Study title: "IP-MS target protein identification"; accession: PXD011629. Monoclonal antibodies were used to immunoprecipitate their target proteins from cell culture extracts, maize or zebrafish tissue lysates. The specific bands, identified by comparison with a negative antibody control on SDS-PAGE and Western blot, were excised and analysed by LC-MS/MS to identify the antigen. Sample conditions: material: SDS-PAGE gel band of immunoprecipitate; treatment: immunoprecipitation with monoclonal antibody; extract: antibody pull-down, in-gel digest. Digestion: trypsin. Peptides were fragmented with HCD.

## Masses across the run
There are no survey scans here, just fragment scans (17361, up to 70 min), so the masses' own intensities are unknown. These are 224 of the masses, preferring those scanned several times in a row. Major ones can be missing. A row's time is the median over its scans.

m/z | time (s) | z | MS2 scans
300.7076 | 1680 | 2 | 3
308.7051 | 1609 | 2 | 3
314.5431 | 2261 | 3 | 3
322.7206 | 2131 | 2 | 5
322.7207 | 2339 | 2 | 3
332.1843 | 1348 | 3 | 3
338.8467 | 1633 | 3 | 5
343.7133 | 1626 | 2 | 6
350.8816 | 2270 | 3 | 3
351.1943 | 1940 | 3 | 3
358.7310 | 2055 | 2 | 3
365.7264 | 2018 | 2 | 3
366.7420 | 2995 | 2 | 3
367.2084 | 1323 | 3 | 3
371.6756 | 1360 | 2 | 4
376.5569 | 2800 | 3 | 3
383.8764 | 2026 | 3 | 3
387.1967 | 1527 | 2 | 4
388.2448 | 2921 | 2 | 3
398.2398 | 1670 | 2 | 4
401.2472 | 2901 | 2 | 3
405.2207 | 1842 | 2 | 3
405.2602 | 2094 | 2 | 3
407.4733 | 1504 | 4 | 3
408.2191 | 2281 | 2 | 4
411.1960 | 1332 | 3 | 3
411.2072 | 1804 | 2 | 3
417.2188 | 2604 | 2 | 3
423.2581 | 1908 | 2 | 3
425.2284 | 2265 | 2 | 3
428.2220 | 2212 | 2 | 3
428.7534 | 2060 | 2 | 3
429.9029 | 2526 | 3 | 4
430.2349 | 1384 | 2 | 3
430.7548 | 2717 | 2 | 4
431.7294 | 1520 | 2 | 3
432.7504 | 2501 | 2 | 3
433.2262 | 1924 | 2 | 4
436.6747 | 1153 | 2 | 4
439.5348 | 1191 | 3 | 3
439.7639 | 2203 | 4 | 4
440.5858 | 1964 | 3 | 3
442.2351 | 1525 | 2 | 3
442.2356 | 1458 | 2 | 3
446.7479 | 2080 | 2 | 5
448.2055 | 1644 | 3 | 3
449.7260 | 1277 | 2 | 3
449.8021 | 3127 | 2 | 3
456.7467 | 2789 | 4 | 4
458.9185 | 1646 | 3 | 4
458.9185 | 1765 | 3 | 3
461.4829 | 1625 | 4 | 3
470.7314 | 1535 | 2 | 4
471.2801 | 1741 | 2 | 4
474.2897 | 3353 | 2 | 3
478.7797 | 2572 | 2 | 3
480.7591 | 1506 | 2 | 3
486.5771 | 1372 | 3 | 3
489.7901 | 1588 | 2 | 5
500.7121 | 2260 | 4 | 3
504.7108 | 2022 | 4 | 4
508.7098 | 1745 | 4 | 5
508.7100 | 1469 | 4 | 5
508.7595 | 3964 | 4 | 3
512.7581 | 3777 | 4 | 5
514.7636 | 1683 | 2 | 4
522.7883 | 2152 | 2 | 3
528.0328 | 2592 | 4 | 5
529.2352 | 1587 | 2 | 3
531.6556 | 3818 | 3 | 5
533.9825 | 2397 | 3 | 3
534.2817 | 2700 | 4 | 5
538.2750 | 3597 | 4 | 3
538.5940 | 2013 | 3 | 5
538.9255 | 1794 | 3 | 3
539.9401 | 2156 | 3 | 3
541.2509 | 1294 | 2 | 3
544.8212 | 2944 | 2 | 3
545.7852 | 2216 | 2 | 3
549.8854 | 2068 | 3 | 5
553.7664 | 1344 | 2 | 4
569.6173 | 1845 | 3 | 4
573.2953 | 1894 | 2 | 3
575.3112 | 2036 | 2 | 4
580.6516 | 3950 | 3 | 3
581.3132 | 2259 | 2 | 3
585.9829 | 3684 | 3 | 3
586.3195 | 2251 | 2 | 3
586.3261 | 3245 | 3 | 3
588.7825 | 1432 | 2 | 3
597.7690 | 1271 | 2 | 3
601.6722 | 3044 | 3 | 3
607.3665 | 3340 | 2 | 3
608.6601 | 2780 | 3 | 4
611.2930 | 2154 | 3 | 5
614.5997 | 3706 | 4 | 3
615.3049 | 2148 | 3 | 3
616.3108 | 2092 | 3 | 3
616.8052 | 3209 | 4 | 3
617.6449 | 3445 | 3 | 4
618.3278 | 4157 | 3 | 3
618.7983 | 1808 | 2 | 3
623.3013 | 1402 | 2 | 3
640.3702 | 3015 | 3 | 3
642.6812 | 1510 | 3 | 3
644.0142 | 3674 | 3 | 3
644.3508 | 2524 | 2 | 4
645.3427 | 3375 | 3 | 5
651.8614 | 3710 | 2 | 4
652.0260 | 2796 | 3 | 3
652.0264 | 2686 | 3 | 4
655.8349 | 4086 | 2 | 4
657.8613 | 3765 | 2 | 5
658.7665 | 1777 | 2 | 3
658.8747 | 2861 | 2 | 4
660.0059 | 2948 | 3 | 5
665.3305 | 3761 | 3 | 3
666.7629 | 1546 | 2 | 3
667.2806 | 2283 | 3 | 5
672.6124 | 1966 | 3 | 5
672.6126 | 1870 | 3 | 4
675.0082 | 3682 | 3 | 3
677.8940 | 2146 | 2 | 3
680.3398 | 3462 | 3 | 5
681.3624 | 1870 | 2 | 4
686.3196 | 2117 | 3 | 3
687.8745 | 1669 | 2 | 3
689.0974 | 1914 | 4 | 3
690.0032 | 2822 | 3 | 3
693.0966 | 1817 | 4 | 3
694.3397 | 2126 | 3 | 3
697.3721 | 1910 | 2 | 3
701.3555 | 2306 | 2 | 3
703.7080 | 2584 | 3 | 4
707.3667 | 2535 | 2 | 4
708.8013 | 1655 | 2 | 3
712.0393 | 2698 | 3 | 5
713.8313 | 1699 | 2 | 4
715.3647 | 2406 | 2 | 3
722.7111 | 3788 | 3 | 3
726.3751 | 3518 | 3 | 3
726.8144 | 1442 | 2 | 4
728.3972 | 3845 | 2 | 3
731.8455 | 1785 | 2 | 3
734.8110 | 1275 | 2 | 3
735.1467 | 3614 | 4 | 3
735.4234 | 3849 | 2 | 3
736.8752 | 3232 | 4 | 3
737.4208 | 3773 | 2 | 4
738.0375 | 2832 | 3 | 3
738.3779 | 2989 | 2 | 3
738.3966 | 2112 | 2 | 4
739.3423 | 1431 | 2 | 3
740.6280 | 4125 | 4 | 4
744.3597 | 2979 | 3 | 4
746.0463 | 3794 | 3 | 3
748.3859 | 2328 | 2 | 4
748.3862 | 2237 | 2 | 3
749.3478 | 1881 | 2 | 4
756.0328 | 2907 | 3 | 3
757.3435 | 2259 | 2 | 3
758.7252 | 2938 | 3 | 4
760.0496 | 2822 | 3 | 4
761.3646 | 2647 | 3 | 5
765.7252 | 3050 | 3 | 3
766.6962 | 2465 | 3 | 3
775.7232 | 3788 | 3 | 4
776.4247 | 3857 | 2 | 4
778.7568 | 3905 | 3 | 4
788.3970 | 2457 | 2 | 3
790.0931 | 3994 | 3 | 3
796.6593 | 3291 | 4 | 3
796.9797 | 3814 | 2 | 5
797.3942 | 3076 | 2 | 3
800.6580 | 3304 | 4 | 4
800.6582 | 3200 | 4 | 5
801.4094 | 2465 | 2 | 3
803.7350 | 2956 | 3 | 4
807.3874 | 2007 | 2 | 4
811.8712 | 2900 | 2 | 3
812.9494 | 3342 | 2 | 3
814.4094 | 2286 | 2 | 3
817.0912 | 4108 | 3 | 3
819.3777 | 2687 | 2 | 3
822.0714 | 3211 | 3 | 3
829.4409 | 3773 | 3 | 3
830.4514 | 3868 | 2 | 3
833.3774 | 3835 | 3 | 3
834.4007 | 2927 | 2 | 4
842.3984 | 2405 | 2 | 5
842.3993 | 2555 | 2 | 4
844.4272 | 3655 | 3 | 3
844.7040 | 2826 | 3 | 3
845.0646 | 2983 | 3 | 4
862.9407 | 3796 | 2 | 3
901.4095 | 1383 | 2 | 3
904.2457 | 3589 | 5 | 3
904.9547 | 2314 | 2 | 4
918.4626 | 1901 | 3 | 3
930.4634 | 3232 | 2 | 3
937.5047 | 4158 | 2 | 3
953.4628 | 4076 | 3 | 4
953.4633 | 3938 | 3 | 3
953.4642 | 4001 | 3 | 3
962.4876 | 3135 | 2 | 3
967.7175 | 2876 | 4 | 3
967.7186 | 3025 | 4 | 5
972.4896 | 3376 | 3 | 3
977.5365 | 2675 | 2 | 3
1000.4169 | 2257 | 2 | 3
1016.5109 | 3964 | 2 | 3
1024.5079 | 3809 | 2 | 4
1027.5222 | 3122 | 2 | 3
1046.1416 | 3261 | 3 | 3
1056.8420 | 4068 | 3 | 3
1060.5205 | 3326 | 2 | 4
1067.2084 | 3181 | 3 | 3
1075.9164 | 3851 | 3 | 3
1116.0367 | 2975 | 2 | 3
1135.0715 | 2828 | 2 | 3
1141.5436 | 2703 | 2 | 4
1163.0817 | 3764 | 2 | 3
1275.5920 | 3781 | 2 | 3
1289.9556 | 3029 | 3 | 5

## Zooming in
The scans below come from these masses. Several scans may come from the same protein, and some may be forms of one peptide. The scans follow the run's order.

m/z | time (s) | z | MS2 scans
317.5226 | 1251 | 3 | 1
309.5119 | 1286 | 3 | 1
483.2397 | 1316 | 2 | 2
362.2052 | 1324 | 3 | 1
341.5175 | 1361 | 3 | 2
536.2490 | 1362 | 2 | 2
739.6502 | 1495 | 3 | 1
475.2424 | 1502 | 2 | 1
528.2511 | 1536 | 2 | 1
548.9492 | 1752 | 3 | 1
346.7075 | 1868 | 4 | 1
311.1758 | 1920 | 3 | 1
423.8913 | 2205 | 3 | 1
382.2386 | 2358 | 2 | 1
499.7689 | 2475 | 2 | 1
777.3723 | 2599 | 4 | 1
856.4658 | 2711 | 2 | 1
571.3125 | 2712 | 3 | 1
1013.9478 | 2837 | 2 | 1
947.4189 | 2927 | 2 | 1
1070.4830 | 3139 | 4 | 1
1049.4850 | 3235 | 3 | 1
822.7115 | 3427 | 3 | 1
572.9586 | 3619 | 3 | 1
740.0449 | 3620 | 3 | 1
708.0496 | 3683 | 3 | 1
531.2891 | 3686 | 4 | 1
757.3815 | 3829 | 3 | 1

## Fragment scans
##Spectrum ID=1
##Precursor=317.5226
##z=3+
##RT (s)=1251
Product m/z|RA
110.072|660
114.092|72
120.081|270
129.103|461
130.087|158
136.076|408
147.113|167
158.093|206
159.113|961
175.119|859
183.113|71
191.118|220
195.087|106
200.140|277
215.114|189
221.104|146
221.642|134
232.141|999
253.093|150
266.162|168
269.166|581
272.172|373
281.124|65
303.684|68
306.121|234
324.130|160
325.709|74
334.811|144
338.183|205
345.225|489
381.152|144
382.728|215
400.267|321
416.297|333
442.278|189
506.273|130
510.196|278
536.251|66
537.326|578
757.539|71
Interpretation: SVNLHKPR
Estimated probability: 0.99
Source protein: Peroxisomal ATPase PEX1 (PEX1, O43933, Homo sapiens)
Peak annotations: {"immonium H": 110.072, "y1-NH3": 158.093, "a2": 159.113, "y1": 175.119, "internal-HK": 266.162, "y4++": 269.166, "y2": 272.172, "y5++": 325.709, "y6++": 382.728, "y3": 400.267, "y4": 537.326}
Probable second peptide in the scan: ADHGEPIGR, 3+, precursor 317.83. Ions: y2 232.141, b3 324.130, y3 345.225, b4 381.152, y4 442.278, b5 510.196

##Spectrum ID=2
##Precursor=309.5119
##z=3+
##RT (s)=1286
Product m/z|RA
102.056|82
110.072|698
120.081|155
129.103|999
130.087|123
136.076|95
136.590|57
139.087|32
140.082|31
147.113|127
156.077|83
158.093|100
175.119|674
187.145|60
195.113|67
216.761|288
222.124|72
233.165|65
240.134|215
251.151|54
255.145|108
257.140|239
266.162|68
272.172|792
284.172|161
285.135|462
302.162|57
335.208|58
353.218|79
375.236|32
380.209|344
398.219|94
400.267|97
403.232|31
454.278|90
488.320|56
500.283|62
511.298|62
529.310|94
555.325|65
Interpretation: HFIEKPR
Estimated probability: 0.99
Source protein: NBAS subunit of NRZ tethering complex (NBAS, A2RRP1, Homo sapiens)
Peak annotations: {"immonium E": 102.056, "immonium H": 110.072, "immonium F": 120.081, "y2++": 136.590, "y1-NH3": 158.093, "y1": 175.119, "y2-NH3": 255.145, "a2": 257.140, "y2": 272.172, "b2": 285.135, "b3-H2O": 380.209, "b3": 398.219, "y3": 400.267, "y4-H2O": 511.298, "y4": 529.310}

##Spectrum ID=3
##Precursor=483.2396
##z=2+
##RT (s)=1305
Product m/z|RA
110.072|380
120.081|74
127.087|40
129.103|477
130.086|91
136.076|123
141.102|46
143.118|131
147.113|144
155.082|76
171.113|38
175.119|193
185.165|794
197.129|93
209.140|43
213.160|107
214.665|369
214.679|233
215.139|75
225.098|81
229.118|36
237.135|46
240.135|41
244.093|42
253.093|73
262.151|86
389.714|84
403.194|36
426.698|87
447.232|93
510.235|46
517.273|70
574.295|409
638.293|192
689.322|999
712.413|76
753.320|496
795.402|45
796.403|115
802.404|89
Interpretation: VIDGATM(+15.99)SR
Estimated probability: 0.99
Source protein: Lipoamide acyltransferase component of branched-chain alpha-keto acid dehydrogenase complex, mitochondrial (DBT, P11182, Homo sapiens)
Peak annotations: {"y1": 175.119, "a2": 185.165, "b2": 213.160, "internal-DGA": 244.093, "y2": 262.151, "y4": 510.235, "y5-CH4SO": 517.273, "y6-CH4SO": 574.295, "y6": 638.293, "y7-CH4SO": 689.322, "y7": 753.320, "y8-CH4SO": 802.404}

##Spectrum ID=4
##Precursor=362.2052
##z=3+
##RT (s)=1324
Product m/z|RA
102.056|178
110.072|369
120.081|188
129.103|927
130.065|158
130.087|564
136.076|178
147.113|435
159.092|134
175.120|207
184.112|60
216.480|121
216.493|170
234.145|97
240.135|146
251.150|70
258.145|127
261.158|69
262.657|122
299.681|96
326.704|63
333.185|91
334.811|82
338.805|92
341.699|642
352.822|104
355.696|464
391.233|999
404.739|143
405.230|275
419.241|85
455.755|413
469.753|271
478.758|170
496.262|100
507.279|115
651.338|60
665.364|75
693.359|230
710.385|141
Interpretation: RRPGGWVEK
Estimated probability: 0.99
Source protein: Sodium/potassium-transporting ATPase subunit alpha-1 (ATP1A1, P05023, Homo sapiens)
Peak annotations: {"immonium E": 102.056, "y1-H2O": 129.103, "y1-NH3": 130.087, "y1": 147.113, "immonium W": 159.092, "b4++": 234.145, "y2-H2O": 258.145, "b5++": 262.657, "b6++": 355.696, "b7++": 405.230, "b8++": 469.753, "b5-NH3": 507.279, "b6-NH3": 693.359, "b6": 710.385}

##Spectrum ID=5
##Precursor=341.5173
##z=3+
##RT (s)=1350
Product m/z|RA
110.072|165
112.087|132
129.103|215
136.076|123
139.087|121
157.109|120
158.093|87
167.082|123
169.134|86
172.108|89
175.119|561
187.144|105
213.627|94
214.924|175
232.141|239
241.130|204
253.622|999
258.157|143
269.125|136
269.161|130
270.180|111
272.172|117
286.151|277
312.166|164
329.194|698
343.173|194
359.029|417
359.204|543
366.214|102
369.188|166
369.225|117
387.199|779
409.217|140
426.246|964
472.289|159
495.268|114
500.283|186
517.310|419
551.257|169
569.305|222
Interpretation: none found

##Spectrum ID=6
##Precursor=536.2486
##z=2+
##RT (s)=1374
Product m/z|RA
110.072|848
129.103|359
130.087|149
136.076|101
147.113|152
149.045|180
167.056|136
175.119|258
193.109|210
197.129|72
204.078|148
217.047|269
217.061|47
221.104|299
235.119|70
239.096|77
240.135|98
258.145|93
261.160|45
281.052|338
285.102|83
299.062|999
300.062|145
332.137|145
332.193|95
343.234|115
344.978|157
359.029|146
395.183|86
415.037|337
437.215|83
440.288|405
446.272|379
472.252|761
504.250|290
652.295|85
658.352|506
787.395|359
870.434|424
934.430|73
Interpretation: HM(+15.99)EPDLSAR
Estimated probability: 0.99
Source protein: Evolutionarily conserved signaling intermediate in Toll pathway, mitochondrial (ECSIT, Q9BQ95, Homo sapiens)
Peak annotations: {"immonium H": 110.072, "y1": 175.119, "b2-CH4SO": 221.104, "b2": 285.102, "y4": 446.272, "prec-CH4SO++": 504.250, "y6": 658.352, "y7": 787.395, "y8-CH4SO": 870.434, "y8": 934.430}

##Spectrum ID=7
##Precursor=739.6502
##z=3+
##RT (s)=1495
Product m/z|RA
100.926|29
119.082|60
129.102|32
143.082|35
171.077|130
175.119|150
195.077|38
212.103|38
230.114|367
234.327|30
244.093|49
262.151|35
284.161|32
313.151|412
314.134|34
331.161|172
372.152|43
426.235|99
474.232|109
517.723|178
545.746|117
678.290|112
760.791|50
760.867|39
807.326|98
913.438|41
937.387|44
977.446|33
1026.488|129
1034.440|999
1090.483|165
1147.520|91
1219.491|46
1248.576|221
Interpretation: no reliable match
Seems to contain ions of: TQTLPSENSEESR, 2+, precursor 739.34. Ions: y1 175.119, b2 230.114, y2 262.151, b3 331.161, y8 937.387, y9 1034.440, y10 1147.520, y11 1248.576

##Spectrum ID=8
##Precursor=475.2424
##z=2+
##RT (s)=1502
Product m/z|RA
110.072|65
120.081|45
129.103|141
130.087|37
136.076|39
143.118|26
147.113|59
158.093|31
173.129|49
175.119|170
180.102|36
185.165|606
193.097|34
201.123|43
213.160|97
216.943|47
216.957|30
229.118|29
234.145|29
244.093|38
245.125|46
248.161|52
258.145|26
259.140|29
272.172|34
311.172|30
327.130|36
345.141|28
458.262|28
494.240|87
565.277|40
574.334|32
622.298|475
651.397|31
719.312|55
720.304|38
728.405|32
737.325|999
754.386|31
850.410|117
Against scan 3, the neutral mass is about 15.99 Da lighter. The peaks in common include that scan's b2 and y1. Moved by the same mass: scan 3's y4 to 494.240, y6 to 622.298, y7 to 737.325.
Interpretation: VIDGATMSR
Estimated probability: 0.99
Source protein: Lipoamide acyltransferase component of branched-chain alpha-keto acid dehydrogenase complex, mitochondrial (DBT, P11182, Homo sapiens)
Peak annotations: {"y1-NH3": 158.093, "y1": 175.119, "a2": 185.165, "internal-ID-CO": 201.123, "b2": 213.160, "internal-ID": 229.118, "internal-DGA": 244.093, "y2-NH3": 245.125, "internal-DGAT": 345.141, "y4": 494.240, "y5": 565.277, "y6": 622.298, "y7-H2O": 719.312, "y7-NH3": 720.304, "y7": 737.325, "y8": 850.410}

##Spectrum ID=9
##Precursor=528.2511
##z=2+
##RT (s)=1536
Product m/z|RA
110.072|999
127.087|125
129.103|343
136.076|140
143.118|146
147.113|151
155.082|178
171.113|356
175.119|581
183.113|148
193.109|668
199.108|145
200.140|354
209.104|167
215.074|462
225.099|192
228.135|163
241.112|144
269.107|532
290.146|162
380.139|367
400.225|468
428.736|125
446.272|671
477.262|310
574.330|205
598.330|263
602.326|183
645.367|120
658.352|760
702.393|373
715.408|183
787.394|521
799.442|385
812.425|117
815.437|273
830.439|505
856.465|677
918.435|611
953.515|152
Compared with scan 6, the neutral mass is about 16.00 Da lighter. Shared peaks include that scan's y1, y4, y6 and y7. Moved by the same mass: scan 6's b2 to 269.107, y8 to 918.435.
Interpretation: HMEPDLSAR
Estimated probability: 0.99
Source protein: Evolutionarily conserved signaling intermediate in Toll pathway, mitochondrial (ECSIT, Q9BQ95, Homo sapiens)
Peak annotations: {"immonium H": 110.072, "y1": 175.119, "a2": 241.112, "b2": 269.107, "b3-H2O": 380.139, "y4": 446.272, "y6": 658.352, "y7": 787.394, "y8": 918.435}
Probable second peptide in the scan: TPGPGAQSALR, 2+, precursor 527.79. Ions: b2 199.108, y5 574.330, y6 645.367, y7 702.393, y8 799.442, y9 856.465, y10 953.515

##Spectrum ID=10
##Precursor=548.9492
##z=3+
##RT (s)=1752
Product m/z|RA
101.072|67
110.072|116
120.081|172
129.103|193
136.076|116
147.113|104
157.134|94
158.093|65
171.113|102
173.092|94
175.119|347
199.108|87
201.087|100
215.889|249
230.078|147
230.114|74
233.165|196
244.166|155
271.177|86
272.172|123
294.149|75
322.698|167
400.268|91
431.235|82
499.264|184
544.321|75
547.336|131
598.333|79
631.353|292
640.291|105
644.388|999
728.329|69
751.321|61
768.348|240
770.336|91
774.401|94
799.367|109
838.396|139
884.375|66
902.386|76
Interpretation: TPTQTN(+0.98)GSNVPFKPR
Estimated probability: 0.85
Competing matches: TPTQTNGSN(+0.98)VPFKPR (prob. 0.05)
The doubt is over which residue is modified.
Source protein: General transcription factor II-I (GTF2I, P78347, Homo sapiens)
Peak annotations (first sequence): {"immonium Q": 101.072, "immonium F": 120.081, "y1-NH3": 158.093, "a2": 171.113, "y1": 175.119, "b2": 199.108, "internal-TQ": 230.114, "y2": 272.172, "y5++": 322.698, "y3": 400.268, "y4": 547.336, "y5": 644.388, "b8-H2O": 770.336, "b9-H2O": 884.375, "b9": 902.386}

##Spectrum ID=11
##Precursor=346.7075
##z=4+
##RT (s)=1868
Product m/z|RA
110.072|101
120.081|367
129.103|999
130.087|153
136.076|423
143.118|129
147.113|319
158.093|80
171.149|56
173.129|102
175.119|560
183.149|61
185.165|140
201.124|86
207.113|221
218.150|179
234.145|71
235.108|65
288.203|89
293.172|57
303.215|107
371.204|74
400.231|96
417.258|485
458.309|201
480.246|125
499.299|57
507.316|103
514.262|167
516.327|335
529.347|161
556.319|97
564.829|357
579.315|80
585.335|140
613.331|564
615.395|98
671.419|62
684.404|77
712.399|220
Interpretation: GVVDRLEVVNKR
Estimated probability: 0.99
Source protein: Mitochondrial inner membrane m-AAA protease component AFG3L2 (AFG3L2, Q9Y4W6, Homo sapiens)
Peak annotations: {"a2": 129.103, "y1-NH3": 158.093, "y1": 175.119, "y2": 303.215, "internal-VDR": 371.204, "y3-NH3": 400.231, "y3": 417.258, "y4-NH3": 499.299, "y8++": 507.316, "internal-DRLE": 514.262, "y4": 516.327, "y9-NH3++": 556.319, "y9++": 564.829, "y5": 615.395}

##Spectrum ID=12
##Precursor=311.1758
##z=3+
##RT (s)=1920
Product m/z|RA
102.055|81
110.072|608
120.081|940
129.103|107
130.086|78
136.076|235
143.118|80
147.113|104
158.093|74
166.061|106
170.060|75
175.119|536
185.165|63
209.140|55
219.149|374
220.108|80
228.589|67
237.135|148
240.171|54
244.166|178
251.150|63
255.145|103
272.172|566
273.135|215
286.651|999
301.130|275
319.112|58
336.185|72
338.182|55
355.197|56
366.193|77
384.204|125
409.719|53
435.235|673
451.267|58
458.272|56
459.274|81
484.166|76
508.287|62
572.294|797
Interpretation: IFVHYPR
Estimated probability: 0.99
Source protein: Evolutionarily conserved signaling intermediate in Toll pathway, mitochondrial (ECSIT, Q9BQ95, Homo sapiens)
Peak annotations: {"immonium H": 110.072, "immonium F": 120.081, "immonium Y": 136.076, "y1-NH3": 158.093, "y1": 175.119, "internal-VH-CO": 209.140, "internal-VH": 237.135, "y2-NH3": 255.145, "y2": 272.172, "internal-HY-CO": 273.135, "y4++": 286.651, "internal-HY": 301.130, "y5++": 336.185, "internal-FVH": 384.204, "y6++": 409.719, "y3": 435.235, "y4": 572.294}

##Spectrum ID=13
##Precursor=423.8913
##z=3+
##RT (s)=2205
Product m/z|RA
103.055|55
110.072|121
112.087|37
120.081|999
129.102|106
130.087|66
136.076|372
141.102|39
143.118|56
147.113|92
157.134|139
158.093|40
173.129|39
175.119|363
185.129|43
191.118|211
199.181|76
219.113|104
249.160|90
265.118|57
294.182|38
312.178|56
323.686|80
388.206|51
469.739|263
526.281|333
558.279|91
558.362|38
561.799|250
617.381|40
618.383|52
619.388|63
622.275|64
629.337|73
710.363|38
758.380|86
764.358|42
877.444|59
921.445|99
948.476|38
Interpretation: FAIYETVRDR
Estimated probability: 0.99
Source protein: Mitochondrial dicarboxylate carrier (SLC25A10, Q9UBX3, Homo sapiens)
Peak annotations: {"immonium R-NH3": 112.087, "immonium F": 120.081, "immonium Y": 136.076, "internal-AI-CO": 157.134, "y1-NH3": 158.093, "y1": 175.119, "internal-AI": 185.129, "a2": 191.118, "b2": 219.113, "y5++": 323.686, "y6++": 388.206, "y7++": 469.739, "y8++": 526.281, "y9++": 561.799, "y5-NH3": 629.337, "y6-NH3": 758.380, "y7-NH3": 921.445}

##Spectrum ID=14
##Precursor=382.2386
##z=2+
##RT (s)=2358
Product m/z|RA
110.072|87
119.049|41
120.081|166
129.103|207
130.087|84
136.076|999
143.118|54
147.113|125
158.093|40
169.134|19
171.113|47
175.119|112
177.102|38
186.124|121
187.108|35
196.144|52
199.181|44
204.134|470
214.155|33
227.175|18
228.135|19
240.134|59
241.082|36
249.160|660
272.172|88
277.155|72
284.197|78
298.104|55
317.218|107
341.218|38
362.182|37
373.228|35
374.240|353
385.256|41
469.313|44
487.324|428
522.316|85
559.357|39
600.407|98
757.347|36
Interpretation: YIIGIGK
Estimated probability: 0.99
Source protein: Integrin alpha-L (ITGAL, P20701, Homo sapiens)
Peak annotations: {"y1-H2O": 129.103, "y1-NH3": 130.087, "immonium Y": 136.076, "internal-IG-CO": 143.118, "y1": 147.113, "internal-IG": 171.113, "y2-H2O": 186.124, "y2-NH3": 187.108, "internal-II-CO": 199.181, "y2": 204.134, "internal-II": 227.175, "internal-GIG": 228.135, "a2": 249.160, "b2": 277.155, "internal-IIG": 284.197, "y3": 317.218, "internal-IGIG": 341.218, "y4": 374.240, "y5": 487.324, "y6": 600.407}

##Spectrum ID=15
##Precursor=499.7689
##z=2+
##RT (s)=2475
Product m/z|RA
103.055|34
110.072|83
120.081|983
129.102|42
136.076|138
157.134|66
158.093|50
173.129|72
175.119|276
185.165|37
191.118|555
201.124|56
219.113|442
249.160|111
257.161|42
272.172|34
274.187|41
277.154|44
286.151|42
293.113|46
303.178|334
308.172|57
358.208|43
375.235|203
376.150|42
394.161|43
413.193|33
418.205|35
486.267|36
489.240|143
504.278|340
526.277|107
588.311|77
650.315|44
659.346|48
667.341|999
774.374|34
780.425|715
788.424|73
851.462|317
Interpretation: FAIYETVR
Estimated probability: 0.99
Source protein: Mitochondrial dicarboxylate carrier (SLC25A10, Q9UBX3, Homo sapiens)
Peak annotations: {"immonium F": 120.081, "immonium Y": 136.076, "y1-NH3": 158.093, "internal-TV-CO": 173.129, "y1": 175.119, "a2": 191.118, "internal-TV": 201.124, "b2": 219.113, "internal-IY-CO": 249.160, "y2-NH3": 257.161, "y2": 274.187, "internal-IY": 277.154, "internal-YE": 293.113, "y3-NH3": 358.208, "y3": 375.235, "internal-YET-H2O": 376.150, "internal-YET": 394.161, "y4-H2O": 486.267, "y4": 504.278, "y5-NH3": 650.315, "y5": 667.341, "y6": 780.425, "y7": 851.462}
Probable second peptide in the scan: LGHFAPVDAVADQR, 3+, precursor 499.26. Ions: y2 303.178, b3 308.172, y3 418.205, y4 489.240, b5 526.277, y5 588.311, y6 659.346, y7 774.374

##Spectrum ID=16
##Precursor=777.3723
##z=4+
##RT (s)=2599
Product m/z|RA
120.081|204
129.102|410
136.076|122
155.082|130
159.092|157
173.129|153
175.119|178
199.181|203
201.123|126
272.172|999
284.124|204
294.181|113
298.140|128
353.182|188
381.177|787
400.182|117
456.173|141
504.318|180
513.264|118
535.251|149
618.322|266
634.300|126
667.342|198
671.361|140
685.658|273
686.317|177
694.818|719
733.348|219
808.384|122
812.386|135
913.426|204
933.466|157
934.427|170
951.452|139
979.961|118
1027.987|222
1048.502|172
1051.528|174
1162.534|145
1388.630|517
Interpretation: LLDSLEPPGEPGPSTN(+0.98)IPENDTVDGREEK
Estimated probability: 0.45
Competing matches: LLDSLEPPGEPGPSTNIPENDTVDGREEK via the M+1 peak (prob. 0.05)
Deamidation and a 13C precursor both add about 1 Da.
Source protein: Protein TFG (TFG, Q92734, Homo sapiens), if the peptide is right
Peak annotations (first sequence): {"y1-H2O": 129.102, "a2": 199.181, "internal-PGE": 284.124, "internal-EPPG": 381.177, "internal-PEND": 456.173, "internal-PPGEPG": 535.251, "y5": 618.322, "b6": 671.361, "y12++": 694.818, "y6": 733.348, "y8": 933.466, "y18++": 979.961, "y9": 1048.502, "b10": 1051.528, "y10": 1162.534, "y12": 1388.630}

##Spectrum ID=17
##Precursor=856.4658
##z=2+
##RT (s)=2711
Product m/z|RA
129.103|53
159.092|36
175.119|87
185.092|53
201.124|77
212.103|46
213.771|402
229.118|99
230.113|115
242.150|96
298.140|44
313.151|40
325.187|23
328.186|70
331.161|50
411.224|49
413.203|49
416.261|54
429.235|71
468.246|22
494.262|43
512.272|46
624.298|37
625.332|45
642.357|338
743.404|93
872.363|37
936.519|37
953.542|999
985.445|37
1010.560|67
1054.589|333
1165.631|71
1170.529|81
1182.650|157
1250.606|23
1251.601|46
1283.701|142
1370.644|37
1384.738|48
Interpretation: LDVTTQTPLTPEQLR
Estimated probability: 0.99
Source protein: Alanine--tRNA ligase, mitochondrial (AARS2, Q5JTZ9, Homo sapiens)
Peak annotations: {"y1": 175.119, "a2": 201.124, "internal-TQ-H2O": 212.103, "b2": 229.118, "internal-TQ": 230.113, "internal-QL": 242.150, "internal-TTQ-H2O": 313.151, "b3": 328.186, "internal-TTQ": 331.161, "b4-H2O": 411.224, "y3": 416.261, "b4": 429.235, "internal-PEQL": 468.246, "b5-H2O": 512.272, "y5-NH3": 625.332, "y5": 642.357, "y6": 743.404, "y8-NH3": 936.519, "y8": 953.542, "y9": 1054.589, "y10-NH3": 1165.631, "y10": 1182.650, "y11": 1283.701, "y12": 1384.738}

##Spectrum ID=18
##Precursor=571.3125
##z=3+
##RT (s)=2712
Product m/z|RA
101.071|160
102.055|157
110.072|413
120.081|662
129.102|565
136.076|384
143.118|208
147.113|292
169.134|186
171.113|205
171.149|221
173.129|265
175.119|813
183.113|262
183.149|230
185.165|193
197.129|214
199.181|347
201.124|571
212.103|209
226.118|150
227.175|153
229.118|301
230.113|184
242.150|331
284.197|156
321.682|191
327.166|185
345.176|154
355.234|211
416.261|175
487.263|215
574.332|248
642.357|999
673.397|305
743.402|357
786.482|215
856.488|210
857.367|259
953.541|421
The same neutral mass as scan 17, at another charge and at about the same time. Shared peaks include that scan's b2, y1, y3, y5, y6 and y8.
Interpretation: LDVTTQTPLTPEQLR
Estimated probability: 0.99
Source protein: Alanine--tRNA ligase, mitochondrial (AARS2, Q5JTZ9, Homo sapiens)
Peak annotations: {"immonium Q": 101.071, "immonium E": 102.055, "y1": 175.119, "a2": 201.124, "b2": 229.118, "y5++": 321.682, "internal-QTP": 327.166, "y3": 416.261, "y5": 642.357, "y6": 743.402, "y7": 856.488, "y8": 953.541}

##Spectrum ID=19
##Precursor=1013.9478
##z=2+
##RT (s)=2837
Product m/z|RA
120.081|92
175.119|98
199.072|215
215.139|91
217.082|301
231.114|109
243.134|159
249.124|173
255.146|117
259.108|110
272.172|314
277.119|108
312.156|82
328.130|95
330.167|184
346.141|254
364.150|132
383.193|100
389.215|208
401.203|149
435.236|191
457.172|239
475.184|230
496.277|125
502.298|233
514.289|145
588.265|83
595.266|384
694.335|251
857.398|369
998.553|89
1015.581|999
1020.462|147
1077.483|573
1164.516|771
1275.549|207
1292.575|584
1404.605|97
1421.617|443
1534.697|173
Interpretation: EFSELEQSGYYVC(+57.02)YPR
Estimated probability: 0.99
Source protein: T-cell surface glycoprotein CD3 epsilon chain (CD3E, P07766, Homo sapiens)
Peak annotations: {"immonium F": 120.081, "y1": 175.119, "internal-SE-H2O": 199.072, "internal-EL-CO": 215.139, "internal-SE": 217.082, "internal-EL": 243.134, "a2": 249.124, "y2-NH3": 255.146, "b2-H2O": 259.108, "y2": 272.172, "b2": 277.119, "internal-SEL-H2O": 312.156, "internal-SEL": 330.167, "b3-H2O": 346.141, "b3": 364.150, "y3": 435.236, "b4-H2O": 475.184, "b5-H2O": 588.265, "y4": 595.266, "y5": 694.335, "y6": 857.398, "y7": 1020.462, "y8": 1077.483, "y9": 1164.516, "y10-NH3": 1275.549, "y10": 1292.575, "y11": 1421.617, "y12": 1534.697}

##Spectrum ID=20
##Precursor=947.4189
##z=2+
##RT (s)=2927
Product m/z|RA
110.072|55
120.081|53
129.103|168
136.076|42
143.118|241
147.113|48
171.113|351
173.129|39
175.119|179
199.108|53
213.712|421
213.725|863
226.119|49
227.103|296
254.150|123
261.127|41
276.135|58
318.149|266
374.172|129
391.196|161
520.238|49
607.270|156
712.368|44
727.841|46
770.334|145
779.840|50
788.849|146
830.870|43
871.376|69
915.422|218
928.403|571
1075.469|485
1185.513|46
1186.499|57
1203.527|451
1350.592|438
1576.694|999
Interpretation: GLM(+15.99)PEFQFGTYSESER
Estimated probability: 0.99
Source protein: Lipid scramblase CLPTM1L (CLPTM1L, Q96KA5, Homo sapiens)
Peak annotations: {"immonium F": 120.081, "immonium Y": 136.076, "a2": 143.118, "b2": 171.113, "y1": 175.119, "internal-PE-CO": 199.108, "internal-PE": 227.103, "b3-CH4SO": 254.150, "internal-LM(+15.99)": 261.127, "internal-FQ": 276.135, "b3": 318.149, "y3-NH3": 374.172, "y3": 391.196, "y4": 520.238, "y5": 607.270, "y6": 770.334, "y13-H2O++": 779.840, "y13++": 788.849, "y7": 871.376, "prec-CH4SO++": 915.422, "y8": 928.403, "y9": 1075.469, "y10-H2O": 1185.513, "y10-NH3": 1186.499, "y10": 1203.527, "y11": 1350.592, "y13": 1576.694}

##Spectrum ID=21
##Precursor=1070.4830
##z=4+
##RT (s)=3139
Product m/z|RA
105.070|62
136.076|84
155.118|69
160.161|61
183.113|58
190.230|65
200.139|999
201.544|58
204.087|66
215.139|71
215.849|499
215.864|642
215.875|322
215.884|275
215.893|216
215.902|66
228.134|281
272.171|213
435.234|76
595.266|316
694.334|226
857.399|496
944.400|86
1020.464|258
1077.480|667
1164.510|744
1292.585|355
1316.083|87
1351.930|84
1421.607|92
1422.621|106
Compared with scan 19, this peptide measures about 2252.02 Da heavier. Recurring here: scan 19's y4, y5, y6, y7, y8, y9, y10 and y11.
Interpretation: NIGGDEDDKNIGSDEDHLSLKEFSELEQSGYYVC(+57.02)YPR
Estimated probability: 0.90
Source protein: T-cell surface glycoprotein CD3 epsilon chain (CD3E, P07766, Homo sapiens)
Peak annotations: {"immonium Y": 136.076, "a2": 200.139, "b2": 228.134, "y2": 272.171, "y3": 435.234, "y4": 595.266, "y5": 694.334, "y6": 857.399, "b9": 944.400, "y7": 1020.464, "y8": 1077.480, "y9": 1164.510, "y10": 1292.585, "y11": 1421.607, "y11 M+1": 1422.621}

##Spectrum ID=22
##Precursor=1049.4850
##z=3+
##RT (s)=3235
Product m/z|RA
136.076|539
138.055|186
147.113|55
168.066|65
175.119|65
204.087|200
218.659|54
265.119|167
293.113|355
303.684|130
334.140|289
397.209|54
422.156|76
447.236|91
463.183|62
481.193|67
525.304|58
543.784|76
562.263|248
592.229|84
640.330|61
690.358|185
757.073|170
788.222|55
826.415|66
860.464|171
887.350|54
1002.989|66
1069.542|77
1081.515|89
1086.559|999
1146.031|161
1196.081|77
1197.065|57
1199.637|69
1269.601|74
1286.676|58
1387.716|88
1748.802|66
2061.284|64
Interpretation: STYEEFVEGTGSLDEDTSLPEGLKDWNK
Estimated probability: 0.90
Source protein: Mitochondrial inner membrane m-AAA protease component AFG3L2 (AFG3L2, Q9Y4W6, Homo sapiens)
Peak annotations: {"immonium Y": 136.076, "y1": 147.113, "internal-TY": 265.119, "internal-YE": 293.113, "b3-H2O": 334.140, "internal-LPEG": 397.209, "internal-YEE": 422.156, "y3": 447.236, "b4-H2O": 463.183, "b4": 481.193, "internal-PEGLK": 525.304, "y9++": 543.784, "y4": 562.263, "b5-H2O": 592.229, "internal-PEGLKD": 640.330, "y5": 690.358, "y7": 860.464, "y9-NH3": 1069.542, "y20++": 1081.515, "y9": 1086.559, "y21++": 1146.031, "y10": 1199.637, "y11": 1286.676, "y12": 1387.716}

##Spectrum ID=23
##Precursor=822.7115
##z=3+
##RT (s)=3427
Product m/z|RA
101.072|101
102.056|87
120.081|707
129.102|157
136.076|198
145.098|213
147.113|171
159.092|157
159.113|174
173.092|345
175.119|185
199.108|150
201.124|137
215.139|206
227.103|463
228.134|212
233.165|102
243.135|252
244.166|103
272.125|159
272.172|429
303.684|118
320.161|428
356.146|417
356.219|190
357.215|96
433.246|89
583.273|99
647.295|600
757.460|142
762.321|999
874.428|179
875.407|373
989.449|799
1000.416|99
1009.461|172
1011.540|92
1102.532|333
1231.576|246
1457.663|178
Interpretation: TAFLAEDFNPEEINLDC(+57.02)TNPR
Estimated probability: 0.99
Source protein: Rab-like protein 3 (RABL3, Q5HYI8, Homo sapiens)
Peak annotations: {"immonium E": 102.056, "immonium F": 120.081, "a2": 145.098, "b2": 173.092, "y1": 175.119, "internal-PE-CO": 199.108, "internal-EI-CO": 215.139, "internal-PE": 227.103, "internal-IN": 228.134, "internal-EI": 243.135, "y2": 272.172, "b3": 320.161, "internal-PEE": 356.146, "b4": 433.246, "internal-PEEIN": 583.273, "y5": 647.295, "y6": 762.321, "y7": 875.407, "y8": 989.449, "b9": 1009.461, "y9": 1102.532, "y10": 1231.576, "y12": 1457.663}

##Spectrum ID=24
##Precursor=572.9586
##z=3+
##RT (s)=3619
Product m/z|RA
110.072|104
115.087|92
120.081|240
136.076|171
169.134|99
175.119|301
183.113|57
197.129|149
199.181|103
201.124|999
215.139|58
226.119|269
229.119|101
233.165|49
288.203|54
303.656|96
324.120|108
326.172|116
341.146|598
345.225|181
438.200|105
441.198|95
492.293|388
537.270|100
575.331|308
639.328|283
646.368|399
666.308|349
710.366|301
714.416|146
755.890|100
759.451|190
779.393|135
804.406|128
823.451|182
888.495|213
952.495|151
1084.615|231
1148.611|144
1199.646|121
Interpretation: DLPQDPVELAM(+15.99)FGLR
Estimated probability: 0.99
Source protein: Evolutionarily conserved signaling intermediate in Toll pathway, mitochondrial (ECSIT, Q9BQ95, Homo sapiens)
Peak annotations: {"immonium F": 120.081, "internal-PV-CO": 169.134, "y1": 175.119, "internal-PV": 197.129, "a2": 201.124, "internal-PQ": 226.119, "b2": 229.119, "y2": 288.203, "b3": 326.172, "internal-PQD": 341.146, "y3": 345.225, "internal-PQDP": 438.200, "internal-DPVE": 441.198, "y4": 492.293, "internal-PQDPV": 537.270, "y5-CH4SO": 575.331, "y5": 639.328, "y6-CH4SO": 646.368, "b6": 666.308, "y6": 710.366, "y7-CH4SO": 759.451, "y7": 823.451, "y8-CH4SO": 888.495, "y8": 952.495, "y10-CH4SO": 1084.615, "y10": 1148.611, "y11-CH4SO": 1199.646}

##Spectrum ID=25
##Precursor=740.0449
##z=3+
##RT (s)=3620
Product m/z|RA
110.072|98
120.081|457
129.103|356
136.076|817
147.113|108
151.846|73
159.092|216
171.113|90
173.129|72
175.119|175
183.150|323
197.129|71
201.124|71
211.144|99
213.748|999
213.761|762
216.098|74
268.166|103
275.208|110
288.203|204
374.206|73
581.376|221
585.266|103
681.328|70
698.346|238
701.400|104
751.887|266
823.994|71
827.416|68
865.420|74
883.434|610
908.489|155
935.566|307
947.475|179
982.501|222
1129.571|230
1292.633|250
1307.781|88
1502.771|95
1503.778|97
Interpretation: QSGGTTALPLYFVGLYC(+57.02)DKK
Estimated probability: 0.90
Source protein: Large ribosomal subunit protein mL44 (MRPL44, Q9H9J2, Homo sapiens)
Peak annotations: {"immonium F": 120.081, "y1-H2O": 129.103, "immonium Y": 136.076, "y1": 147.113, "internal-GL": 171.113, "internal-LP-CO": 183.150, "internal-LP": 211.144, "b2": 216.098, "y2": 275.208, "internal-PLY": 374.206, "b7-H2O": 585.266, "b8-H2O": 698.346, "y12++": 751.887, "y7-H2O": 865.420, "y7": 883.434, "b10-H2O": 908.489, "y8": 982.501, "y9": 1129.571, "y10": 1292.633, "y12": 1502.771, "y12 M+1": 1503.778}

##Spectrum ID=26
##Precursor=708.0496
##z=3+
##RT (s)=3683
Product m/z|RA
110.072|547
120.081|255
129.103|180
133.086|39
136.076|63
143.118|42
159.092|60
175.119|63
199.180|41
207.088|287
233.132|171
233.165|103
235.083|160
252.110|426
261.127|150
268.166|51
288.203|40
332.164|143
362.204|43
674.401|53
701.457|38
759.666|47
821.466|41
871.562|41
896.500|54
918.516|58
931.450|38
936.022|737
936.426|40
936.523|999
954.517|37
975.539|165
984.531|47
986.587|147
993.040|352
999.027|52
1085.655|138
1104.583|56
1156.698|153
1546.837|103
Interpretation: HNPARPVFVEGPFSLWLR
Estimated probability: 0.99
Source protein: Evolutionarily conserved signaling intermediate in Toll pathway, mitochondrial (ECSIT, Q9BQ95, Homo sapiens)
Peak annotations: {"immonium H": 110.072, "immonium F": 120.081, "immonium W": 159.092, "y1": 175.119, "b2-NH3": 235.083, "b2": 252.110, "y2": 288.203, "y5": 674.401, "y6": 821.466, "y7": 918.516, "y16++": 936.022, "y16++ M+1": 936.523, "y8": 975.539, "y17-NH3++": 984.531, "y17++": 993.040, "y9": 1104.583, "y13": 1546.837}

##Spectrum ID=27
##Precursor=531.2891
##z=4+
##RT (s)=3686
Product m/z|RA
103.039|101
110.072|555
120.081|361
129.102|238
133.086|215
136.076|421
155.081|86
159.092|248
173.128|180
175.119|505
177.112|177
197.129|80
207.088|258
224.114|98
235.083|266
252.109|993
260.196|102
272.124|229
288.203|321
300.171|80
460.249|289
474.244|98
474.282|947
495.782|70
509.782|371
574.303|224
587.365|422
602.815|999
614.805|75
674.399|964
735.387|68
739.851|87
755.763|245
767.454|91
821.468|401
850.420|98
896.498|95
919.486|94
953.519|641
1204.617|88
Same neutral mass as scan 26, in a different charge state and at about the same time. Shared peaks include scan 26's b2, y1, y2, y5 and y6.
Interpretation: HNPARPVFVEGPFSLWLR
Estimated probability: 0.99
Source protein: Evolutionarily conserved signaling intermediate in Toll pathway, mitochondrial (ECSIT, Q9BQ95, Homo sapiens)
Peak annotations: {"immonium H": 110.072, "immonium F": 120.081, "internal-GP": 155.081, "immonium W": 159.092, "y1": 175.119, "internal-PV": 197.129, "a2": 224.114, "b2-NH3": 235.083, "b2": 252.109, "y2": 288.203, "internal-LW": 300.171, "b8++": 460.249, "y3": 474.282, "b9++": 509.782, "b10++": 574.303, "y4": 587.365, "b11++": 602.815, "y5": 674.399, "y6": 821.468, "b8": 919.486, "b11": 1204.617}

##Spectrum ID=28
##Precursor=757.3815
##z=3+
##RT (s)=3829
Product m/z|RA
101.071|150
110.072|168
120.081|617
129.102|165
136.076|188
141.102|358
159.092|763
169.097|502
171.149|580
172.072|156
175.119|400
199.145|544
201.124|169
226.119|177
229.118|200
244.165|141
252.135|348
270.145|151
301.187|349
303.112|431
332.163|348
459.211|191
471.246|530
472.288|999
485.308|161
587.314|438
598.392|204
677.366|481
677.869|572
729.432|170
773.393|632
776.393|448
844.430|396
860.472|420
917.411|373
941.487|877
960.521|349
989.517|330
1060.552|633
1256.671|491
Interpretation: M(+15.99)ALSGQQQGPPVAEMMLALGPK
Estimated probability: 0.99
Source protein: Nondiscriminating glutamyl-tRNA synthetase EARS2, mitochondrial (EARS2, Q5JPH6, Homo sapiens)
Peak annotations: {"immonium Q": 101.071, "y1-H2O": 129.102, "y2": 244.165, "internal-GPP": 252.135, "y3": 301.187, "b3": 332.163, "y5": 485.308, "y6": 598.392, "y13++": 677.366, "y13++ M+1": 677.869, "y7": 729.432, "y8": 860.472, "b9": 917.411, "y9": 989.517, "y10": 1060.552, "y12": 1256.671}

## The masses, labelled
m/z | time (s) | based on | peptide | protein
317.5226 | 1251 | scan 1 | SVNLHKPR | PEX1
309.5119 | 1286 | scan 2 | HFIEKPR | NBAS
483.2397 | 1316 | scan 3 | VIDGATM(+15.99)SR | DBT
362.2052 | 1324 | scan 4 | RRPGGWVEK | ATP1A1
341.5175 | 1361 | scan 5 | unknown | -
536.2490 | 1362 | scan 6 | HM(+15.99)EPDLSAR | ECSIT
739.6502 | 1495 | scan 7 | unknown | -
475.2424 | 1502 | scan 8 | VIDGATMSR | DBT
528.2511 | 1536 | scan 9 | HMEPDLSAR | ECSIT
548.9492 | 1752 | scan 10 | TPTQTN(+0.98)GSNVPFKPR (site uncertain) | GTF2I
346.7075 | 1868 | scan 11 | GVVDRLEVVNKR | AFG3L2
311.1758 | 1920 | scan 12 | IFVHYPR | ECSIT
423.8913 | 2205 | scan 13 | FAIYETVRDR | SLC25A10
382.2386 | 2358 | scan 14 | YIIGIGK | ITGAL
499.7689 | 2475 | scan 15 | FAIYETVR | SLC25A10
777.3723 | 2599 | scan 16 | LLDSLEPPGEPGPSTN(+0.98)IPENDTVDGREEK (only a guess) | TFG, if the peptide is right
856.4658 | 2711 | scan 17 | LDVTTQTPLTPEQLR | AARS2
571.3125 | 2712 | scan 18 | LDVTTQTPLTPEQLR | AARS2
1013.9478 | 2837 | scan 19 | EFSELEQSGYYVC(+57.02)YPR | CD3E
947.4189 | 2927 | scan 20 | GLM(+15.99)PEFQFGTYSESER | CLPTM1L
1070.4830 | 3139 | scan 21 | NIGGDEDDKNIGSDEDHLSLKEFSELEQSGYYVC(+57.02)YPR | CD3E
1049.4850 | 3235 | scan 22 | STYEEFVEGTGSLDEDTSLPEGLKDWNK | AFG3L2
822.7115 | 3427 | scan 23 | TAFLAEDFNPEEINLDC(+57.02)TNPR | RABL3
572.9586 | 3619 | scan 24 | DLPQDPVELAM(+15.99)FGLR | ECSIT
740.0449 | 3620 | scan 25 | QSGGTTALPLYFVGLYC(+57.02)DKK | MRPL44
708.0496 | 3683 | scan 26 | HNPARPVFVEGPFSLWLR | ECSIT
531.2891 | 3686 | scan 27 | HNPARPVFVEGPFSLWLR | ECSIT
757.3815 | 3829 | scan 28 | M(+15.99)ALSGQQQGPPVAEMMLALGPK | EARS2

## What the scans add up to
- Scans 6, 9, 12, 24, 26 and 27: 4 peptides of Evolutionarily conserved signaling intermediate in Toll pathway, mitochondrial (ECSIT, Q9BQ95, Homo sapiens). These scans cover residues 150-156, 218-241 and 279-296 of its 431 residues.
- Scans 11 and 22: 2 peptides of Mitochondrial inner membrane m-AAA protease component AFG3L2 (AFG3L2, Q9Y4W6, Homo sapiens). These scans cover residues 183-194 and 754-781 of its 797 residues.
- Scans 13 and 15: 2 peptides of Mitochondrial dicarboxylate carrier (SLC25A10, Q9UBX3, Homo sapiens). These scans cover residues 79-88 of its 287 residues.
- Scans 19 and 21: 2 peptides of T-cell surface glycoprotein CD3 epsilon chain (CD3E, P07766, Homo sapiens). These scans cover residues 65-101 of its 207 residues.